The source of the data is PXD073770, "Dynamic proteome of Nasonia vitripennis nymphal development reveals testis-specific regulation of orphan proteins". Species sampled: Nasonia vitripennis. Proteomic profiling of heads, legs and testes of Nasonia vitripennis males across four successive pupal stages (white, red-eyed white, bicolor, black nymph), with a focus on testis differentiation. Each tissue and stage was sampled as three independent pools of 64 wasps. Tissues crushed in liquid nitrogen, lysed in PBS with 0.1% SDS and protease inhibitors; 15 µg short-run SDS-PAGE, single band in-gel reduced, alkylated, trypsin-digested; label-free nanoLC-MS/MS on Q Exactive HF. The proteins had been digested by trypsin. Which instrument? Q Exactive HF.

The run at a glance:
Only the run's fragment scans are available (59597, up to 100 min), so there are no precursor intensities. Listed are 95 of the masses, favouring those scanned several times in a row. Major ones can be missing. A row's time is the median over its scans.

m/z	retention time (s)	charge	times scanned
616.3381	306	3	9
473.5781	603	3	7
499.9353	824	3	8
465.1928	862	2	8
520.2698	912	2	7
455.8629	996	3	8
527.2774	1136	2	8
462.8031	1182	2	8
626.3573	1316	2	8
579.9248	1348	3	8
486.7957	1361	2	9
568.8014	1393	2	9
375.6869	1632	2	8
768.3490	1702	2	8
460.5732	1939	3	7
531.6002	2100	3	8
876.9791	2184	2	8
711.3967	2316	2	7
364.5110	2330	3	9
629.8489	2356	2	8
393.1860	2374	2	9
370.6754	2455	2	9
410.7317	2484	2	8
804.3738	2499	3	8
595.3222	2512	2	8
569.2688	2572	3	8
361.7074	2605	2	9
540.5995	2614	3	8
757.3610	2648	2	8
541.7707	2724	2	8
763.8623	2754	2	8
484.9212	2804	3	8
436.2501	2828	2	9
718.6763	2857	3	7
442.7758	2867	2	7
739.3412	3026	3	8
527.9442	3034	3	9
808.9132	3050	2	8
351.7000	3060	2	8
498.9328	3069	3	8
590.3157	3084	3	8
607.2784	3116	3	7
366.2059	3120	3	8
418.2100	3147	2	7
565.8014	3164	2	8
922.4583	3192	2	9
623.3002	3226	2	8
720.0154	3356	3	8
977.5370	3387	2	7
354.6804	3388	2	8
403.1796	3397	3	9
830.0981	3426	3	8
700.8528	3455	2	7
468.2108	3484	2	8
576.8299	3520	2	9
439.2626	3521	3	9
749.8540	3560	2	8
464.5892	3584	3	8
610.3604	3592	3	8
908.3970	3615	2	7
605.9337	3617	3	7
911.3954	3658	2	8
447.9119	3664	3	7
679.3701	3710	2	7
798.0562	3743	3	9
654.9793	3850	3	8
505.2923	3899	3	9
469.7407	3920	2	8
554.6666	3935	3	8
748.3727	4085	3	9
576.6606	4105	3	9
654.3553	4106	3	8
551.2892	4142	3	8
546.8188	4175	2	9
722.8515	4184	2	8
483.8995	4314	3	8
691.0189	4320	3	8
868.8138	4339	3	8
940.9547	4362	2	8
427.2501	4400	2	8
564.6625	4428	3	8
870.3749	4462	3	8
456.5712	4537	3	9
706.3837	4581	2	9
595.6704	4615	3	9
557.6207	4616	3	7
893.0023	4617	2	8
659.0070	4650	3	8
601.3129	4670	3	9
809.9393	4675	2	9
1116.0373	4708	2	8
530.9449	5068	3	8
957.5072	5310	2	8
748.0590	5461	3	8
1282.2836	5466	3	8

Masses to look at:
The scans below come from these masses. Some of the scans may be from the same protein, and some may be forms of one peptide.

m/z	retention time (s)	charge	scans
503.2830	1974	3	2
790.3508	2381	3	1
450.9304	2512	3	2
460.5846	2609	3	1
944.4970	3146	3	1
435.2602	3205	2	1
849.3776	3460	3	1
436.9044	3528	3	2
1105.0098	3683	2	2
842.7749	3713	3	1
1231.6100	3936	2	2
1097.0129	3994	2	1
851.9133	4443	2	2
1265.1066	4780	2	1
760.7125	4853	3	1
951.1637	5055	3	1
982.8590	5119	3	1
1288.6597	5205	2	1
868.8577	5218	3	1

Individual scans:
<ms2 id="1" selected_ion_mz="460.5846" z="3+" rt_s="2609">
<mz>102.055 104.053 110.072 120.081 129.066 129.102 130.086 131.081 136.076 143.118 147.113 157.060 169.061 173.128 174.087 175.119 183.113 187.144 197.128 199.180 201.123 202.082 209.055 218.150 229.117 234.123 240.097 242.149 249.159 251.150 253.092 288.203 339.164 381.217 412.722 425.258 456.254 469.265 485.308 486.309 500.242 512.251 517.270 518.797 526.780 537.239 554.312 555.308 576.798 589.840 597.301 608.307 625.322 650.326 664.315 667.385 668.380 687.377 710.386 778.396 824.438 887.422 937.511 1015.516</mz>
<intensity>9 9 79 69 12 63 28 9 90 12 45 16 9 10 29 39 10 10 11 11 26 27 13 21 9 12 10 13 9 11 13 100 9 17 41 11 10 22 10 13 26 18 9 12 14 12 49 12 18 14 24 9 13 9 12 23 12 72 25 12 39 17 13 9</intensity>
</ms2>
Rank 1: NSAAVLHGINDLR (confidence 99%)
Source protein: Sorbitol dehydrogenase (A0A7M7Q3E8)
Marked peaks:
| m/z | ion |
|---|---|
| 110.072 | Imm-H |
| 174.087 | a2+ |
| 175.119 | y1+ |
| 202.082 | b2+ |
| 242.149 | internal AAV |
| 288.203 | y2+ |
| 412.722 | y7++ |
| 469.265 | y8++ |
| 500.242 | y4-NH3+ |
| 517.270 | y4+ |
| 518.797 | y9++ |
| 554.312 | y10++ |
| 589.840 | y11++ |
| 687.377 | y6+ |
| 824.438 | y7+ |
| 937.511 | y8+ |

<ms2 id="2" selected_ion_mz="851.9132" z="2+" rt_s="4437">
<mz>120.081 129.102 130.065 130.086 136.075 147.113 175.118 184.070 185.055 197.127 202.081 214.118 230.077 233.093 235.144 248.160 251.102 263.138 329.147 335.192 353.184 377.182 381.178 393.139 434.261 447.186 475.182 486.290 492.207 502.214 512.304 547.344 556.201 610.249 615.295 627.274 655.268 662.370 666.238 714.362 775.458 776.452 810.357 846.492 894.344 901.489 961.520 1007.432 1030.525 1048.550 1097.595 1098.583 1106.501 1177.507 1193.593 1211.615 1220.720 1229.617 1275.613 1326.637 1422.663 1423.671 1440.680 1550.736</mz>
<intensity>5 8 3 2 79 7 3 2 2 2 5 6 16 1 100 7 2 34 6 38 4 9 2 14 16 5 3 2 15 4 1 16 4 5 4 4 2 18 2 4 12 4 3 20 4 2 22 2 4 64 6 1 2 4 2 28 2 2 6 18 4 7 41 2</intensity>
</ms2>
Rank 1: YVNDYSDALDLVSTK (confidence 99%)
Source protein: Sorbitol dehydrogenase (A0A7M7Q3E8)
Marked peaks:
| m/z | ion |
|---|---|
| 129.102 | y1-H2O+ |
| 130.086 | y1-NH3+ |
| 136.075 | Imm-Y |
| 147.113 | y1+ |
| 202.081 | internal ND-CO |
| 214.118 | internal VN |
| 230.077 | internal ND |
| 233.093 | internal YS-H2O |
| 235.144 | a2+ |
| 248.160 | y2+ |
| 251.102 | internal YS |
| 263.138 | b2+ |
| 329.147 | internal VND |
| 335.192 | y3+ |
| 377.182 | b3+ |
| 393.139 | internal NDY |
| 434.261 | y4+ |
| 475.182 | b4-NH3+ |
| 492.207 | b4+ |
| 547.344 | y5+ |
| 627.274 | a5+ |
| 655.268 | b5+ |
| 662.370 | y6+ |
| 775.458 | y7+ |
| 846.492 | y8+ |
| 961.520 | y9+ |
| 1048.550 | y10+ |
| 1193.593 | y11-H2O+ |
| 1211.615 | y11+ |
| 1326.637 | y12+ |
| 1422.663 | y13-H2O+ |
| 1423.671 | y13-H2O+ 13C |
| 1440.680 | y13+ |

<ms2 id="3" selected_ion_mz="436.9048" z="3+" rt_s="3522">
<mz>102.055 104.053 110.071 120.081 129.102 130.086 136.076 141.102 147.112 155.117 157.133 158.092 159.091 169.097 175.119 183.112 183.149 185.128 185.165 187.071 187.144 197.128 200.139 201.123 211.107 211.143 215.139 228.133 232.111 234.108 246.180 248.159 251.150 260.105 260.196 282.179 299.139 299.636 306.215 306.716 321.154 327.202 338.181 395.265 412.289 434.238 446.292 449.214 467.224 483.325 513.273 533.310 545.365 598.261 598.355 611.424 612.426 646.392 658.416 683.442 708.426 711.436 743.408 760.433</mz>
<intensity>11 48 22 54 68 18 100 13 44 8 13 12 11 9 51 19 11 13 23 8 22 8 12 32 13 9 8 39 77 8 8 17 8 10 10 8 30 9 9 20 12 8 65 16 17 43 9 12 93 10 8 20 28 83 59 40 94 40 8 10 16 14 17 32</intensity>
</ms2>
Rank 1: KVAIADLMEYR (confidence 99%)
Source protein: Sorbitol dehydrogenase (A0A7M7Q3E8)
Marked peaks:
| m/z | ion |
|---|---|
| 102.055 | Imm-E |
| 104.053 | Imm-M |
| 136.076 | Imm-Y |
| 141.102 | b3-H2O++ |
| 158.092 | y1-NH3+ |
| 175.119 | y1+ |
| 211.143 | b2-NH3+ |
| 282.179 | b3-NH3+ |
| 299.636 | y4++ |
| 321.154 | y2-NH3+ |
| 338.181 | y2+ |
| 395.265 | b4-NH3+ |
| 412.289 | b4+ |
| 449.214 | y7++ |
| 467.224 | y3+ |
| 483.325 | b5+ |
| 598.261 | y4+ |
| 598.355 | b6+ |
| 683.442 | a7+ |
| 711.436 | b7+ |

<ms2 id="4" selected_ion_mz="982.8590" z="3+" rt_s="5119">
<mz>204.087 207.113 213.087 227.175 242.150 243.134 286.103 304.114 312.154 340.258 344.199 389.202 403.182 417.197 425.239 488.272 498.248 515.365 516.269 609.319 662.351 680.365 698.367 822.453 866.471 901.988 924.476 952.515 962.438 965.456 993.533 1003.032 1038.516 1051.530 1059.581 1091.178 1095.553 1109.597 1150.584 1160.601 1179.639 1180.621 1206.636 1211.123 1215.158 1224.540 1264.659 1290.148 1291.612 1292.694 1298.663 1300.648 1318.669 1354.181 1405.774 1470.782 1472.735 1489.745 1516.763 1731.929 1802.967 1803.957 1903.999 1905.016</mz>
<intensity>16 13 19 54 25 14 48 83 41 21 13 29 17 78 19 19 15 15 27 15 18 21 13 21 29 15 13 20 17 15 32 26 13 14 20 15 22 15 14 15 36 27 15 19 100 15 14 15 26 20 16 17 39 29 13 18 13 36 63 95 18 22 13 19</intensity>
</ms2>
Rank 1: SSEIVPDVLTTAPNDLLSVSFEDKVLR isolated at M+2 (confidence 90%)
Source protein: Uncharacterized protein (100124111, A0A7M7IUD7)
Marked peaks:
| m/z | ion |
|---|---|
| 213.087 | internal PD |
| 227.175 | internal LL |
| 243.134 | internal EI |
| 286.103 | b3-H2O+ |
| 304.114 | b3+ |
| 312.154 | internal VPD |
| 389.202 | a4+ |
| 417.197 | b4+ |
| 425.239 | internal IVPD |
| 488.272 | y8-H2O++ |
| 498.248 | b5-H2O+ |
| 515.365 | y4+ |
| 516.269 | b5+ |
| 866.471 | y15++ |
| 901.988 | y16++ |
| 952.515 | y17++ |
| 993.533 | y8+ |
| 1003.032 | y18++ |
| 1059.581 | y19++ |
| 1179.639 | y10+ |
| 1206.636 | y22-NH3++ |
| 1215.158 | y22++ |
| 1292.694 | b13-H2O+ |
| 1731.929 | y15+ |
| 1802.967 | y16+ |
| 1803.957 | y16+ 13C |
| 1903.999 | y17+ |
| 1905.016 | y17+ 13C |

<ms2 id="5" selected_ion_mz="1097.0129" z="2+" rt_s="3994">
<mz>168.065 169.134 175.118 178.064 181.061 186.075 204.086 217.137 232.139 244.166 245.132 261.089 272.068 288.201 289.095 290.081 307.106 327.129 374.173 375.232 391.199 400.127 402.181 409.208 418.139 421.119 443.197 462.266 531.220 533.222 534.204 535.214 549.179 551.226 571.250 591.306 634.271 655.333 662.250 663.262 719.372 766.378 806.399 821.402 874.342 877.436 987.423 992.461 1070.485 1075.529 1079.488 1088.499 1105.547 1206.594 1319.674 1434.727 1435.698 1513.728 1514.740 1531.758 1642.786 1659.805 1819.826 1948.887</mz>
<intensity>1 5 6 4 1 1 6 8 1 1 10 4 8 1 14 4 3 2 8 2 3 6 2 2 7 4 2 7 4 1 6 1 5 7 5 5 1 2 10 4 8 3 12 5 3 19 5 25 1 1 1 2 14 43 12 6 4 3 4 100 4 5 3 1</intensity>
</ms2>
Rank 1: LMEC(cam)QPDITIDASGAESSIR (confidence 99%)
Source protein: Sorbitol dehydrogenase (A0A7M7Q3E8)
Marked peaks:
| m/z | ion |
|---|---|
| 175.118 | y1+ |
| 217.137 | a2+ |
| 245.132 | b2+ |
| 261.089 | internal ME |
| 272.068 | internal EC(cam)-H2O |
| 288.201 | y2+ |
| 289.095 | internal C(cam)Q |
| 290.081 | internal EC(cam) |
| 374.173 | b3+ |
| 375.232 | y3+ |
| 400.127 | internal EC(cam)Q-H2O |
| 418.139 | internal EC(cam)Q |
| 421.119 | internal MEC(cam) |
| 462.266 | y4+ |
| 534.204 | b4+ |
| 549.179 | internal MEC(cam)Q |
| 591.306 | y5+ |
| 719.372 | y7+ |
| 766.378 | y15++ |
| 806.399 | y8+ |
| 821.402 | y16-H2O++ |
| 874.342 | b7+ |
| 877.436 | y9+ |
| 987.423 | b8+ |
| 992.461 | y10+ |
| 1088.499 | parent-NH3++ |
| 1105.547 | y11+ |
| 1206.594 | y12+ |
| 1319.674 | y13+ |
| 1514.740 | y15-NH3+ |
| 1531.758 | y15+ |
| 1642.786 | y16-NH3+ |
| 1659.805 | y16+ |
| 1948.887 | y18+ |

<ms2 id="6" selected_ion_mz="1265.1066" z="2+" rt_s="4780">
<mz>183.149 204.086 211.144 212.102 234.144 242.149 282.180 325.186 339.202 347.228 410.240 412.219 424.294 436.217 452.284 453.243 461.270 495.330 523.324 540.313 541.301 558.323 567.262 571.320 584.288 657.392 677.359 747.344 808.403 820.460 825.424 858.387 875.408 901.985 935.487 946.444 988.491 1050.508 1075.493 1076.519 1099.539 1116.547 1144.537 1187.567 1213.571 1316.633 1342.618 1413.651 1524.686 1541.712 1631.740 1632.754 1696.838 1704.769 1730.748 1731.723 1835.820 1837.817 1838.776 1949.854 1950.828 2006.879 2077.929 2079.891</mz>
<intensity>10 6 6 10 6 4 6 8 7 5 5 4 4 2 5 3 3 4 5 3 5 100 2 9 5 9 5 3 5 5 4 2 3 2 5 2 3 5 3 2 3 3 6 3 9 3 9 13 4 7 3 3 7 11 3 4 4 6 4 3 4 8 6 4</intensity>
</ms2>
Rank 1: LGAPIAGNMYQAEYDDYVPNISK (confidence 99%)
Source protein: Uncharacterized protein (100124111, A0A7M7IUD7)
Marked peaks:
| m/z | ion |
|---|---|
| 183.149 | internal PI-CO |
| 211.144 | internal PI |
| 212.102 | internal PN |
| 234.144 | y2+ |
| 242.149 | b3+ |
| 282.180 | internal API |
| 325.186 | internal PNI |
| 339.202 | b4+ |
| 347.228 | y3+ |
| 412.219 | internal PNIS |
| 424.294 | a5+ |
| 452.284 | b5+ |
| 453.243 | internal PIAGN |
| 461.270 | y4+ |
| 495.330 | a6+ |
| 523.324 | b6+ |
| 540.313 | y5-H2O+ |
| 541.301 | y5-NH3+ |
| 558.323 | y5+ |
| 584.288 | internal PIAGNM |
| 657.392 | y6+ |
| 677.359 | b8-NH3+ |
| 808.403 | b9-NH3+ |
| 820.460 | y7+ |
| 825.424 | b9+ |
| 935.487 | y8+ |
| 988.491 | b10+ |
| 1050.508 | y9+ |
| 1116.547 | b11+ |
| 1144.537 | y20++ |
| 1213.571 | y10+ |
| 1316.633 | b13+ |
| 1342.618 | y11+ |
| 1413.651 | y12+ |
| 1524.686 | y13-NH3+ |
| 1541.712 | y13+ |
| 1704.769 | y14+ |
| 1835.820 | y15+ |
| 1949.854 | y16+ |
| 2006.879 | y17+ |
| 2077.929 | y18+ |

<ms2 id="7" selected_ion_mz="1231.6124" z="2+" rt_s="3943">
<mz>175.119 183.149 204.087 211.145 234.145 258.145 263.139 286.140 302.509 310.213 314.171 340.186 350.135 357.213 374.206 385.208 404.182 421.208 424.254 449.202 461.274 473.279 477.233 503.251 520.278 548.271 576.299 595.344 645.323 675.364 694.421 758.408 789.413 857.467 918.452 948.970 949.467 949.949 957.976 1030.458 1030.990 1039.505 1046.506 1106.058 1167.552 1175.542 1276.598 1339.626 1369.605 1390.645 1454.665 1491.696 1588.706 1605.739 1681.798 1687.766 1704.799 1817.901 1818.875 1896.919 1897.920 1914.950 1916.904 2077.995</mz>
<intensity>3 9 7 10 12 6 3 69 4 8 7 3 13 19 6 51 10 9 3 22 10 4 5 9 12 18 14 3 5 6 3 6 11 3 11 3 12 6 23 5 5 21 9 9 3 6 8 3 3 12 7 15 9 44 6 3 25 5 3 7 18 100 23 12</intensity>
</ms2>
Rank 1: ADVVYPIVNTNTEQENVDNISK (confidence 99%)
Source protein: Sorbitol dehydrogenase (A0A7M7Q3E8)
Marked peaks:
| m/z | ion |
|---|---|
| 183.149 | internal PI-CO |
| 211.145 | internal PI |
| 234.145 | y2+ |
| 258.145 | a3+ |
| 263.139 | internal VY |
| 286.140 | b3+ |
| 310.213 | internal PIV |
| 314.171 | internal DVV |
| 357.213 | a4+ |
| 374.206 | internal YPI |
| 385.208 | b4+ |
| 424.254 | internal PIVN |
| 461.274 | y4+ |
| 473.279 | internal VYPI |
| 477.233 | internal DVVY |
| 520.278 | a5+ |
| 548.271 | b5+ |
| 576.299 | y5+ |
| 645.323 | b6+ |
| 675.364 | y6+ |
| 758.408 | b7+ |
| 789.413 | y7+ |
| 857.467 | b8+ |
| 918.452 | y8+ |
| 948.970 | y17-H2O++ |
| 949.467 | y17-NH3++ |
| 957.976 | y17++ |
| 1030.990 | y18-NH3++ |
| 1039.505 | y18++ |
| 1046.506 | y9+ |
| 1175.542 | y10+ |
| 1276.598 | y11+ |
| 1390.645 | y12+ |
| 1491.696 | y13+ |
| 1588.706 | y14-NH3+ |
| 1605.739 | y14+ |
| 1687.766 | y15-NH3+ |
| 1704.799 | y15+ |
| 1817.901 | y16+ |
| 1896.919 | y17-H2O+ |
| 1897.920 | y17-NH3+ |
| 1914.950 | y17+ |
| 2077.995 | y18+ |

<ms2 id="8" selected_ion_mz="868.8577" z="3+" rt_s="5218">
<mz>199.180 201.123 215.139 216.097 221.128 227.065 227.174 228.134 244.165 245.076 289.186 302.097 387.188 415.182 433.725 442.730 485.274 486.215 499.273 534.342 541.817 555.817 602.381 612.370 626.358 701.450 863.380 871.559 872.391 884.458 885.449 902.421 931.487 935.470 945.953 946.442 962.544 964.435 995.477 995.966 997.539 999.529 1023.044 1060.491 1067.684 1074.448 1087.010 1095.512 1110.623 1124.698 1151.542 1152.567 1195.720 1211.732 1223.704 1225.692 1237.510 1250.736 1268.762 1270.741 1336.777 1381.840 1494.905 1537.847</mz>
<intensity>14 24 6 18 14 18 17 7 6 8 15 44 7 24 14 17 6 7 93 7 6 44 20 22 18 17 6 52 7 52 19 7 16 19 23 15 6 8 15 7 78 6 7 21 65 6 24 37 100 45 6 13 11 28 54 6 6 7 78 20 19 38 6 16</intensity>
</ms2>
Rank 1: RAEVGIGSNLLILGSGPVGLVTLVAAK (confidence 99%)
Source protein: Sorbitol dehydrogenase (A0A7M7Q3E8)
Marked peaks:
| m/z | ion |
|---|---|
| 199.180 | internal LL-CO |
| 201.123 | y2-NH3+ |
| 215.139 | internal TL |
| 227.174 | internal LL |
| 228.134 | internal NL |
| 289.186 | y3+ |
| 433.725 | b9-H2O++ |
| 442.730 | b9++ |
| 499.273 | b10++ |
| 534.342 | y11++ |
| 555.817 | b11++ |
| 602.381 | y6+ |
| 626.358 | b6+ |
| 701.450 | y7+ |
| 871.559 | y9+ |
| 884.458 | b9+ |
| 997.539 | b10+ |
| 1067.684 | y11+ |
| 1110.623 | b11+ |
| 1124.698 | y12+ |
| 1211.732 | y13+ |
| 1223.704 | b12+ |
| 1250.736 | y14-H2O+ |
| 1268.762 | y14+ |
| 1336.777 | b13+ |
| 1381.840 | y15+ |
| 1494.905 | y16+ |
| 1537.847 | b16+ |

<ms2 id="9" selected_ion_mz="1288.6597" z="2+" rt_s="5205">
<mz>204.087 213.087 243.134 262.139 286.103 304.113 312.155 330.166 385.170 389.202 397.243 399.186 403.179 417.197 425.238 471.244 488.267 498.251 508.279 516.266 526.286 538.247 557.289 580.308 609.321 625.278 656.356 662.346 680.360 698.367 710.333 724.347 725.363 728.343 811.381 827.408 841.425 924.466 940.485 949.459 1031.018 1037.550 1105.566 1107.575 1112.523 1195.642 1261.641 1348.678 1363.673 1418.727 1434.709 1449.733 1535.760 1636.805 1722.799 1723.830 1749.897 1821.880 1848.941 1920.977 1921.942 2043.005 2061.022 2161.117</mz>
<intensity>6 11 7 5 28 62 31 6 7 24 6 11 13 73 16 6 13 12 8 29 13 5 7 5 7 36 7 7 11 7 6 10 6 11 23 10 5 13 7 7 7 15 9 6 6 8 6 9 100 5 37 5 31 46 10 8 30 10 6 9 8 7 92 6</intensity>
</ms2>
Rank 1: SSEIVPDVLTTAPNDLLSVSFEDK (confidence 90%)
Source protein: Uncharacterized protein (100124111, A0A7M7IUD7)
Marked peaks:
| m/z | ion |
|---|---|
| 213.087 | internal PD |
| 243.134 | internal EI |
| 262.139 | y2+ |
| 286.103 | b3-H2O+ |
| 304.113 | b3+ |
| 312.155 | internal VPD |
| 330.166 | internal SEI |
| 389.202 | a4+ |
| 399.186 | b4-H2O+ |
| 417.197 | b4+ |
| 425.238 | internal IVPD |
| 488.267 | a5+ |
| 498.251 | b5-H2O+ |
| 516.266 | b5+ |
| 526.286 | internal PDVLT |
| 538.247 | y4+ |
| 625.278 | y5+ |
| 710.333 | b7-H2O+ |
| 724.347 | y6+ |
| 728.343 | b7+ |
| 811.381 | y7+ |
| 827.408 | b8+ |
| 924.466 | y8+ |
| 940.485 | b9+ |
| 1031.018 | y19++ |
| 1037.550 | y9+ |
| 1363.673 | y12+ |
| 1434.709 | y13+ |
| 1535.760 | y14+ |
| 1636.805 | y15+ |
| 1749.897 | y16+ |
| 1848.941 | y17+ |
| 2043.005 | y19-H2O+ |
| 2061.022 | y19+ |

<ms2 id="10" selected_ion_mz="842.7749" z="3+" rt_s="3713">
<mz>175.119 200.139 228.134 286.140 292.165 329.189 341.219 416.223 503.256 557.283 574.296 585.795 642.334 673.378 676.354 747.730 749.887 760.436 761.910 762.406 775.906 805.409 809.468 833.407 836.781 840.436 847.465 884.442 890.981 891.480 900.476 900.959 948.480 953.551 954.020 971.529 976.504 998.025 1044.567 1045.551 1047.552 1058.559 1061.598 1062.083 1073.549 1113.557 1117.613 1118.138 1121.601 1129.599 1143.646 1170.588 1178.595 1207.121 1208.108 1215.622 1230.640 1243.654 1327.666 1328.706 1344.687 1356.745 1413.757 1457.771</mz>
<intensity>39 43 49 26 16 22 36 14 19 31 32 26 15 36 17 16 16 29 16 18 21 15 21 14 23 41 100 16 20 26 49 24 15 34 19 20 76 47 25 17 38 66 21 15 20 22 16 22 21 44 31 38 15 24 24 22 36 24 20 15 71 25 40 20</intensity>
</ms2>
Rank 1: IGDFVVDRPMIIGHESSGTVIQR (confidence 99%)
Source protein: Sorbitol dehydrogenase (A0A7M7Q3E8)
Marked peaks:
| m/z | ion |
|---|---|
| 175.119 | y1+ |
| 286.140 | b3+ |
| 341.219 | internal VIQ |
| 557.283 | y10++ |
| 585.795 | y11++ |
| 642.334 | y12++ |
| 747.730 | y20+++ |
| 760.436 | y7+ |
| 775.906 | b14++ |
| 836.781 | parent-H2O+++ |
| 840.436 | b15++ |
| 847.465 | y8+ |
| 890.981 | y16++ |
| 891.480 | y16++ 13C |
| 948.480 | y17++ |
| 976.504 | y9+ |
| 998.025 | y18++ |
| 1047.552 | y19++ |
| 1113.557 | y10+ |
| 1170.588 | y11+ |
| 1178.595 | y21++ |
| 1207.121 | y22++ |
| 1243.654 | b11+ |
| 1356.745 | b12+ |
| 1413.757 | b13+ |

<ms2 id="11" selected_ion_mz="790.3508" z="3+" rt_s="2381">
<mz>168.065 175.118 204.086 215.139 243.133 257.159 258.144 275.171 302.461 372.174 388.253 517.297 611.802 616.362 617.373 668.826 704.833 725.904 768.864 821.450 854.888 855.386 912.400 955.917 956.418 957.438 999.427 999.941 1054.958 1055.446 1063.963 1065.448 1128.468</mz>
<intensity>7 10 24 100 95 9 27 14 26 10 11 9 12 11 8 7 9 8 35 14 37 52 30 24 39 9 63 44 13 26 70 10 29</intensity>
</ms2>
Rank 1: LEESSDGDGAADGRDYDVEIQK (confidence 99%)
Source protein: Protein SET (100118216, A0A7M7G4G2)
Marked peaks:
| m/z | ion |
|---|---|
| 215.139 | a2+ |
| 243.133 | b2+ |
| 257.159 | y2-H2O+ |
| 258.144 | y2-NH3+ |
| 275.171 | y2+ |
| 372.174 | b3+ |
| 388.253 | y3+ |
| 517.297 | y4+ |
| 611.802 | y10++ |
| 616.362 | y5+ |
| 704.833 | y12++ |
| 768.864 | y14++ |
| 854.888 | y16++ |
| 855.386 | y16++ 13C |
| 912.400 | y17++ |
| 955.917 | y18++ |
| 956.418 | y18++ 13C |
| 999.427 | y19++ |
| 1054.958 | y20-H2O++ |
| 1055.446 | y20-NH3++ |
| 1063.963 | y20++ |
| 1128.468 | y21++ |

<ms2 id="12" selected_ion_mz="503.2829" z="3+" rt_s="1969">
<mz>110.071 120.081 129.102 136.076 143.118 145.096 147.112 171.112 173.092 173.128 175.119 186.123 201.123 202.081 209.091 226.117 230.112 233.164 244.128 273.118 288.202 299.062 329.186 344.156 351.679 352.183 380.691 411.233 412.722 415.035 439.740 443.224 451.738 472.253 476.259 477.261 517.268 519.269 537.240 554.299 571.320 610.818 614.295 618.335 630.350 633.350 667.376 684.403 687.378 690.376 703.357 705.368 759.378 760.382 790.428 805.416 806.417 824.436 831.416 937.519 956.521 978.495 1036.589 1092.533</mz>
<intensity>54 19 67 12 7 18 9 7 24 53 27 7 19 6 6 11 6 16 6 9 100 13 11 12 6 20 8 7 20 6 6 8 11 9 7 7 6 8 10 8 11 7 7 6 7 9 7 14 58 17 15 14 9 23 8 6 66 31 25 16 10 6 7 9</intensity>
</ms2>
Against scan 1, this peptide measures about 128.09 Da heavier. Shared peaks include that scan's y1+, y2+, y4+, y6+, y7+, y7++ and y8+.
Rank 1: KNSAAVLHGINDLR (confidence 99%)
Source protein: Sorbitol dehydrogenase (A0A7M7Q3E8)
Marked peaks:
| m/z | ion |
|---|---|
| 110.071 | Imm-H |
| 143.118 | internal AV-CO |
| 171.112 | internal AV |
| 175.119 | y1+ |
| 202.081 | internal NS |
| 226.117 | b2-NH3+ |
| 230.112 | internal SAA |
| 273.118 | internal NSA |
| 288.202 | y2+ |
| 344.156 | internal NSAA |
| 411.233 | b8++ |
| 412.722 | y7++ |
| 439.740 | b9++ |
| 472.253 | b5+ |
| 517.268 | y4+ |
| 571.320 | b6+ |
| 610.818 | b12++ |
| 630.350 | y5+ |
| 633.350 | y12++ |
| 684.403 | b7+ |
| 687.378 | y6+ |
| 690.376 | y13++ |
| 824.436 | y7+ |
| 937.519 | y8+ |
| 1036.589 | y9+ |

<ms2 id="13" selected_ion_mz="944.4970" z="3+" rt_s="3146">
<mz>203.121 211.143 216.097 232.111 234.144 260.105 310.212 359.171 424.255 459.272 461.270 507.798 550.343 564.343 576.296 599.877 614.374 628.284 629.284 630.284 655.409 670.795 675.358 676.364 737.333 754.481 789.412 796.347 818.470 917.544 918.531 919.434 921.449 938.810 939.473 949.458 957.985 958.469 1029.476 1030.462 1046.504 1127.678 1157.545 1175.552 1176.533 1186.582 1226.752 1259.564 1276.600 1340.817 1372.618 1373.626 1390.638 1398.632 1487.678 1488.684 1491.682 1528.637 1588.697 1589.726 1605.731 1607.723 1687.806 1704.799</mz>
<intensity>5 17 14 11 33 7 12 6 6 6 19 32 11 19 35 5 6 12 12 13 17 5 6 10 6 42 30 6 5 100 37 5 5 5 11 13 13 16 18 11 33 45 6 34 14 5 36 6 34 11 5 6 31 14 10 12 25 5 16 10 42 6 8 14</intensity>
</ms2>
Relative to scan 7, the neutral mass is about 369.26 Da heavier. The peaks in common include that scan's y9+, y10+, y11+, y12+, y13+, y14+, y15+ and y17++. Moved by the same mass: that scan's b3+ to 655.409 (b6+ here), b4+ to 754.481 (b7+ here), b5+ to 917.544 (b8+ here), b7+ to 1127.678 (b10+ here), b8+ to 1226.752 (b11+ here).
Rank 1: KLKADVVYPIVNTNTEQENVDNISK (confidence 99%)
Source protein: Sorbitol dehydrogenase (A0A7M7Q3E8)
Marked peaks:
| m/z | ion |
|---|---|
| 211.143 | internal PI |
| 216.097 | internal NT |
| 234.144 | y2+ |
| 310.212 | internal PIV |
| 424.255 | internal PIVN |
| 459.272 | b8++ |
| 461.270 | y4+ |
| 507.798 | b9++ |
| 564.343 | b10++ |
| 576.296 | y5+ |
| 630.284 | y11-NH3++ |
| 655.409 | b6+ |
| 675.358 | y6+ |
| 737.333 | y13-H2O++ |
| 754.481 | b7+ |
| 789.412 | y7+ |
| 917.544 | b8+ |
| 938.810 | parent-NH3+++ |
| 949.458 | y17-NH3++ |
| 957.985 | y17++ |
| 1029.476 | y9-NH3+ |
| 1046.504 | y9+ |
| 1127.678 | b10+ |
| 1157.545 | y10-H2O+ |
| 1175.552 | y10+ |
| 1226.752 | b11+ |
| 1259.564 | y11-NH3+ |
| 1276.600 | y11+ |
| 1372.618 | y12-H2O+ |
| 1373.626 | y12-NH3+ |
| 1390.638 | y12+ |
| 1491.682 | y13+ |
| 1588.697 | y14-NH3+ |
| 1605.731 | y14+ |
| 1704.799 | y15+ |

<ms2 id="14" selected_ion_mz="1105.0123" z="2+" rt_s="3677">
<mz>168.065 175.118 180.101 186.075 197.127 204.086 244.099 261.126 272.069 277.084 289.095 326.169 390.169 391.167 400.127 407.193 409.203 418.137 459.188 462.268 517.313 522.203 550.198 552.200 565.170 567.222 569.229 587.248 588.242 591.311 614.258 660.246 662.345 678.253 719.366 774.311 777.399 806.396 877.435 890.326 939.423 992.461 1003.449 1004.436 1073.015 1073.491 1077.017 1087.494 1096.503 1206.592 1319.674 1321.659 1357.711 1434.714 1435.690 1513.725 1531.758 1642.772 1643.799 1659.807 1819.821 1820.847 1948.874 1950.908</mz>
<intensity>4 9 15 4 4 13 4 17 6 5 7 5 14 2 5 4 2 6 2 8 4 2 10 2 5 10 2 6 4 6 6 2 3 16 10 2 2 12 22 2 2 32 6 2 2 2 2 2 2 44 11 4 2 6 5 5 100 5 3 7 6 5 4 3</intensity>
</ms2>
Compared with scan 5, the neutral mass is about 16.00 Da heavier. Shared peaks include scan 5's y8+, y9+, y10+, y12+, y13+, y15+, y16+ and y18+. Moved by the same mass: that scan's b2+ to 261.126, b3+ to 390.169, b4+ to 550.198, b7+ to 890.326.
Rank 1: LM(ox)EC(cam)QPDITIDASGAESSIR (confidence 99%)
Source protein: Sorbitol dehydrogenase (A0A7M7Q3E8)
Marked peaks:
| m/z | ion |
|---|---|
| 175.118 | y1+ |
| 197.127 | b2-CH4SO+ |
| 261.126 | b2+ |
| 277.084 | internal M(ox)E |
| 289.095 | internal C(cam)Q |
| 326.169 | b3-CH4SO+ |
| 390.169 | b3+ |
| 400.127 | internal EC(cam)Q-H2O |
| 418.137 | internal EC(cam)Q |
| 462.268 | y4+ |
| 522.203 | a4+ |
| 550.198 | b4+ |
| 565.170 | internal M(ox)EC(cam)Q |
| 591.311 | y5+ |
| 614.258 | b5-CH4SO+ |
| 660.246 | b5-H2O+ |
| 662.345 | y6+ |
| 678.253 | b5+ |
| 719.366 | y7+ |
| 806.396 | y8+ |
| 877.435 | y9+ |
| 890.326 | b7+ |
| 939.423 | b8-CH4SO+ |
| 992.461 | y10+ |
| 1096.503 | parent-NH3++ |
| 1206.592 | y12+ |
| 1319.674 | y13+ |
| 1434.714 | y14+ |
| 1531.758 | y15+ |
| 1642.772 | y16-NH3+ |
| 1659.807 | y16+ |
| 1948.874 | y18+ |

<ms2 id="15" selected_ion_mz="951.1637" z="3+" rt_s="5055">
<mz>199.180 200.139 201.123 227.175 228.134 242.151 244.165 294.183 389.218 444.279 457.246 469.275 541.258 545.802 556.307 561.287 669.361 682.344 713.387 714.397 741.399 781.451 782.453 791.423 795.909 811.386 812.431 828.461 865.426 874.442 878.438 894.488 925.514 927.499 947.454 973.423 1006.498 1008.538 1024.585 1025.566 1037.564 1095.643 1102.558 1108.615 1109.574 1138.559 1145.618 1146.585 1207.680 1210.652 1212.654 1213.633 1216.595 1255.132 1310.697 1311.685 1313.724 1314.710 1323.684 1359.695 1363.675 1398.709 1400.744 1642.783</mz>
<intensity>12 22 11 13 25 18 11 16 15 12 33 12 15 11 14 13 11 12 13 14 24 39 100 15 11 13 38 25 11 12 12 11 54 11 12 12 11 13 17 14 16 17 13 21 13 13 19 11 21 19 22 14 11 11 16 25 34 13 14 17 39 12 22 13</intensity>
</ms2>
Compared with scan 9, this peptide measures about 275.16 Da heavier. The peaks in common include that scan's y7+, y9+ and y12+. Moved by the same mass: scan 9's b5+ to 791.423 (b7+ here), b8+ to 1102.558 (b10+ here).
Rank 1: FKSSEIVPDVLTTAPNDLLSVSFEDK (confidence 60%)
Source protein: Uncharacterized protein (100124111, A0A7M7IUD7), if the peptide is right
Marked peaks:
| m/z | ion |
|---|---|
| 682.344 | y12++ |
| 791.423 | b7+ |
| 811.386 | y7+ |
| 1037.564 | y9+ |
| 1102.558 | b10+ |
| 1363.675 | y12+ |
| 1400.744 | b13-NH3+ |
Probably co-isolated: GNIRDLLPASAVDESTDAVLANAVYFK (3+, m/z 950.49): y2+ 294.183, y3+ 457.246, y6+ 741.399, b7+ 782.453, y7+ 812.431, y8+ 925.514, y9+ 1024.585, b11+ 1108.615, b12+ 1207.680, y11+ 1210.652

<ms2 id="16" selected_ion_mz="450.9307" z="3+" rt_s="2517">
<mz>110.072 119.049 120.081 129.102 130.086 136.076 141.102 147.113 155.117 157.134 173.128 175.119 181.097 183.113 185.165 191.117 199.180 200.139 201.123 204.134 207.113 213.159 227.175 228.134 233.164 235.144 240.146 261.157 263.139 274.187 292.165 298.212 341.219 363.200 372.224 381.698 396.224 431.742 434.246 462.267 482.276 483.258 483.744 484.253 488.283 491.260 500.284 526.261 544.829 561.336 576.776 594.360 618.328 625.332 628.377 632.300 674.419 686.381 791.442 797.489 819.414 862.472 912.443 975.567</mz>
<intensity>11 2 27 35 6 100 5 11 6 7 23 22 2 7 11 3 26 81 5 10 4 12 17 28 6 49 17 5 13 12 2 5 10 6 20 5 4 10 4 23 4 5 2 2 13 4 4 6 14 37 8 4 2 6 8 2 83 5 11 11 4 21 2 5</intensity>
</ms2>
Rank 1: YVLLAYKQPAGK (confidence 99%)
Source protein: Uncharacterized protein (100124111, A0A7M7IUD7)
Marked peaks:
| m/z | ion |
|---|---|
| 129.102 | y1-H2O+ |
| 130.086 | y1-NH3+ |
| 136.076 | Imm-Y |
| 147.113 | y1+ |
| 204.134 | y2+ |
| 235.144 | a2+ |
| 263.139 | b2+ |
| 298.212 | internal LLA |
| 363.200 | internal AYK |
| 372.224 | y4+ |
| 396.224 | y7++ |
| 431.742 | y8++ |
| 483.258 | y5-NH3+ |
| 488.283 | y9++ |
| 491.260 | internal AYKQ |
| 500.284 | y5+ |
| 544.829 | y10++ |
| 594.360 | y11++ |
| 628.377 | y6+ |
| 791.442 | y7+ |
| 862.472 | y8+ |
| 975.567 | y9+ |

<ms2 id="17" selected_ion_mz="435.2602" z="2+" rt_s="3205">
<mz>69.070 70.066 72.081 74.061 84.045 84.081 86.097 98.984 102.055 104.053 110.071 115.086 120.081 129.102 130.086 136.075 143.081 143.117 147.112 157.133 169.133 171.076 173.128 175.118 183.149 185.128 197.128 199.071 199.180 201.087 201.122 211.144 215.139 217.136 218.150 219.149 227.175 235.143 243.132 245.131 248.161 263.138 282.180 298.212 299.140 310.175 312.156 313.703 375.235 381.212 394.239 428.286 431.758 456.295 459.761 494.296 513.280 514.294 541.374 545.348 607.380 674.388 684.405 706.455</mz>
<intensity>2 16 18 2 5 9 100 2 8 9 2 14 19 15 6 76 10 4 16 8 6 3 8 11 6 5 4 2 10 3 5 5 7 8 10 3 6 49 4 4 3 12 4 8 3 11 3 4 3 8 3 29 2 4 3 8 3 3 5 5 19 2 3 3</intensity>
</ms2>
Relative to scan 16, this peptide measures about 481.26 Da lighter. Shared peaks include that scan's b2+ and y1+. Shifted by that mass: that scan's y7+ to 310.175 (y2+ here), y8+ to 381.212 (y3+ here), y9+ to 494.296 (y4+ here).
Rank 1: YVLLAYK (confidence 99%)
Source protein: Uncharacterized protein (100124111, A0A7M7IUD7)
Marked peaks:
| m/z | ion |
|---|---|
| 72.081 | Imm-V |
| 84.081 | Imm-K-NH3 |
| 86.097 | Imm-L/I |
| 129.102 | y1-H2O+ |
| 130.086 | y1-NH3+ |
| 136.075 | Imm-Y |
| 147.112 | y1+ |
| 157.133 | internal LA-CO |
| 185.128 | internal LA |
| 199.180 | internal LL-CO |
| 227.175 | internal LL |
| 235.143 | a2+ |
| 245.131 | b2-H2O+ |
| 263.138 | b2+ |
| 298.212 | internal LLA |
| 310.175 | y2+ |
| 381.212 | y3+ |
| 494.296 | y4+ |
| 607.380 | y5+ |

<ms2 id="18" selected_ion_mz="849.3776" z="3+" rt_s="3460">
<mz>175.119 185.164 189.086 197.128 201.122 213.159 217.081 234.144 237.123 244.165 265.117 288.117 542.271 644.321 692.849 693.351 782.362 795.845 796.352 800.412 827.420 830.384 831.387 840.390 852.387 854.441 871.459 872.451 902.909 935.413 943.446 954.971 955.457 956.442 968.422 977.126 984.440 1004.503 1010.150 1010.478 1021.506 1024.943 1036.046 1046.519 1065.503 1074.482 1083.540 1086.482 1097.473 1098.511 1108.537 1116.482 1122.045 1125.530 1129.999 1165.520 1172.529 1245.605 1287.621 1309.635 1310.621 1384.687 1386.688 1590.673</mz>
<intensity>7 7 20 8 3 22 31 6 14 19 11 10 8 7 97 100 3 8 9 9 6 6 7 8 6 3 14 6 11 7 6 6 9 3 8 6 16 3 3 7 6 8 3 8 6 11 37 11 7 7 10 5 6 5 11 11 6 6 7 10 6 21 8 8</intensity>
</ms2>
Rank 1: SEASGFYTIC(cam)MTDPDAPSRSEPK (confidence 99%)
Source protein: Uncharacterized protein (100124111, A0A7M7IUD7)
Marked peaks:
| m/z | ion |
|---|---|
| 189.086 | a2+ |
| 217.081 | b2+ |
| 244.165 | y2+ |
| 288.117 | b3+ |
| 542.271 | y10++ |
| 795.845 | y14++ |
| 796.352 | y14++ 13C |
| 852.387 | y15++ |
| 854.441 | y8-NH3+ |
| 871.459 | y8+ |
| 902.909 | y16++ |
| 956.442 | b9+ |
| 984.440 | y17++ |
| 1083.540 | y10+ |
| 1086.482 | y19++ |
| 1129.999 | y20++ |
| 1165.520 | y21++ |
| 1590.673 | y14+ |

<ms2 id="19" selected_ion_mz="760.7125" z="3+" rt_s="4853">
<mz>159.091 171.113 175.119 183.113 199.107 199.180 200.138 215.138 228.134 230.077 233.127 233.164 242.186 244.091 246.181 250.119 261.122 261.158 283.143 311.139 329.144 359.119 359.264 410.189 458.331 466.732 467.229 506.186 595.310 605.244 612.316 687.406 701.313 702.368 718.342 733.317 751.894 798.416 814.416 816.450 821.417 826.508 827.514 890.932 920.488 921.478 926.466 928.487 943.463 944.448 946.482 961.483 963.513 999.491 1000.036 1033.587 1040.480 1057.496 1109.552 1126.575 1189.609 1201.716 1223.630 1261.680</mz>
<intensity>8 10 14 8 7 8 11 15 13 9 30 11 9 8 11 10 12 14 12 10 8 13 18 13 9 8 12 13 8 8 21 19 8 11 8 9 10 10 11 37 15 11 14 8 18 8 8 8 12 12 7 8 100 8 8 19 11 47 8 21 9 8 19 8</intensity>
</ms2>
Rank 1: IKFYFDENPYFENDVLVK (confidence 99%)
Source protein: Protein SET (100118216, A0A7M7G4G2)
Marked peaks:
| m/z | ion |
|---|---|
| 230.077 | internal ND |
| 233.127 | internal PY-CO |
| 242.186 | b2+ |
| 244.091 | internal EN |
| 246.181 | y2+ |
| 261.122 | internal PY |
| 283.143 | internal FY-CO |
| 311.139 | internal FY |
| 329.144 | internal NDV |
| 359.119 | internal DEN |
| 359.264 | y3+ |
| 458.331 | y4+ |
| 506.186 | internal FDEN |
| 612.316 | y10++ |
| 687.406 | y6+ |
| 814.416 | b6+ |
| 816.450 | y7+ |
| 943.463 | b7+ |
| 946.482 | y8-NH3+ |
| 963.513 | y8+ |
| 1040.480 | b8-NH3+ |
| 1057.496 | b8+ |
| 1109.552 | y9-NH3+ |
| 1126.575 | y9+ |
| 1223.630 | y10+ |

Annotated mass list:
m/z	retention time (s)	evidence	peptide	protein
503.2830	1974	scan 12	KNSAAVLHGINDLR	Sorbitol dehydrogenase (A0A7M7Q3E8)
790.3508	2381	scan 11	LEESSDGDGAADGRDYDVEIQK	Protein SET (A0A7M7G4G2)
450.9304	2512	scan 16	YVLLAYKQPAGK	Uncharacterized protein (A0A7M7IUD7)
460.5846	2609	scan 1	NSAAVLHGINDLR	Sorbitol dehydrogenase (A0A7M7Q3E8)
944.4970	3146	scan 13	KLKADVVYPIVNTNTEQENVDNISK	Sorbitol dehydrogenase (A0A7M7Q3E8)
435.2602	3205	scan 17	YVLLAYK	Uncharacterized protein (A0A7M7IUD7)
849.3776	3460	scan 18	SEASGFYTIC(cam)MTDPDAPSRSEPK	Uncharacterized protein (A0A7M7IUD7)
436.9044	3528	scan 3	KVAIADLMEYR	Sorbitol dehydrogenase (A0A7M7Q3E8)
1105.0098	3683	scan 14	LM(ox)EC(cam)QPDITIDASGAESSIR	Sorbitol dehydrogenase (A0A7M7Q3E8)
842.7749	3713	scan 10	IGDFVVDRPMIIGHESSGTVIQR	Sorbitol dehydrogenase (A0A7M7Q3E8)
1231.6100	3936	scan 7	ADVVYPIVNTNTEQENVDNISK	Sorbitol dehydrogenase (A0A7M7Q3E8)
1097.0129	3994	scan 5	LMEC(cam)QPDITIDASGAESSIR	Sorbitol dehydrogenase (A0A7M7Q3E8)
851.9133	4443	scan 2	YVNDYSDALDLVSTK	Sorbitol dehydrogenase (A0A7M7Q3E8)
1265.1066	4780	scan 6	LGAPIAGNMYQAEYDDYVPNISK	Uncharacterized protein (A0A7M7IUD7)
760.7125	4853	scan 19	IKFYFDENPYFENDVLVK	Protein SET (A0A7M7G4G2)
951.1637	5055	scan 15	FKSSEIVPDVLTTAPNDLLSVSFEDK (uncertain)	Uncharacterized protein (A0A7M7IUD7), if the peptide is right
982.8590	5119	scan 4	SSEIVPDVLTTAPNDLLSVSFEDKVLR isolated at M+2	Uncharacterized protein (A0A7M7IUD7)
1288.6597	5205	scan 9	SSEIVPDVLTTAPNDLLSVSFEDK	Uncharacterized protein (A0A7M7IUD7)
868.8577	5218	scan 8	RAEVGIGSNLLILGSGPVGLVTLVAAK	Sorbitol dehydrogenase (A0A7M7Q3E8)

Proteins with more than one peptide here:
- Scans 1, 2, 3, 5, 7, 8, 10, 12, 13 and 14: 9 peptides of Sorbitol dehydrogenase (A0A7M7Q3E8). These scans cover residues 4-17, 53-75, 163-189, 195-205, 211-255 and 297-311 of its 350 residues.
- Scans 4, 6, 9, 16, 17 and 18: 6 peptides of Uncharacterized protein (100124111, A0A7M7IUD7). These scans cover residues 27-53, 74-96, 136-147 and 178-200 of its 206 residues. Scan 15 may belong here too.
- Scans 11 and 19: 2 peptides of Protein SET (100118216, A0A7M7G4G2). These scans cover residues 11-32 and 126-143 of its 320 residues.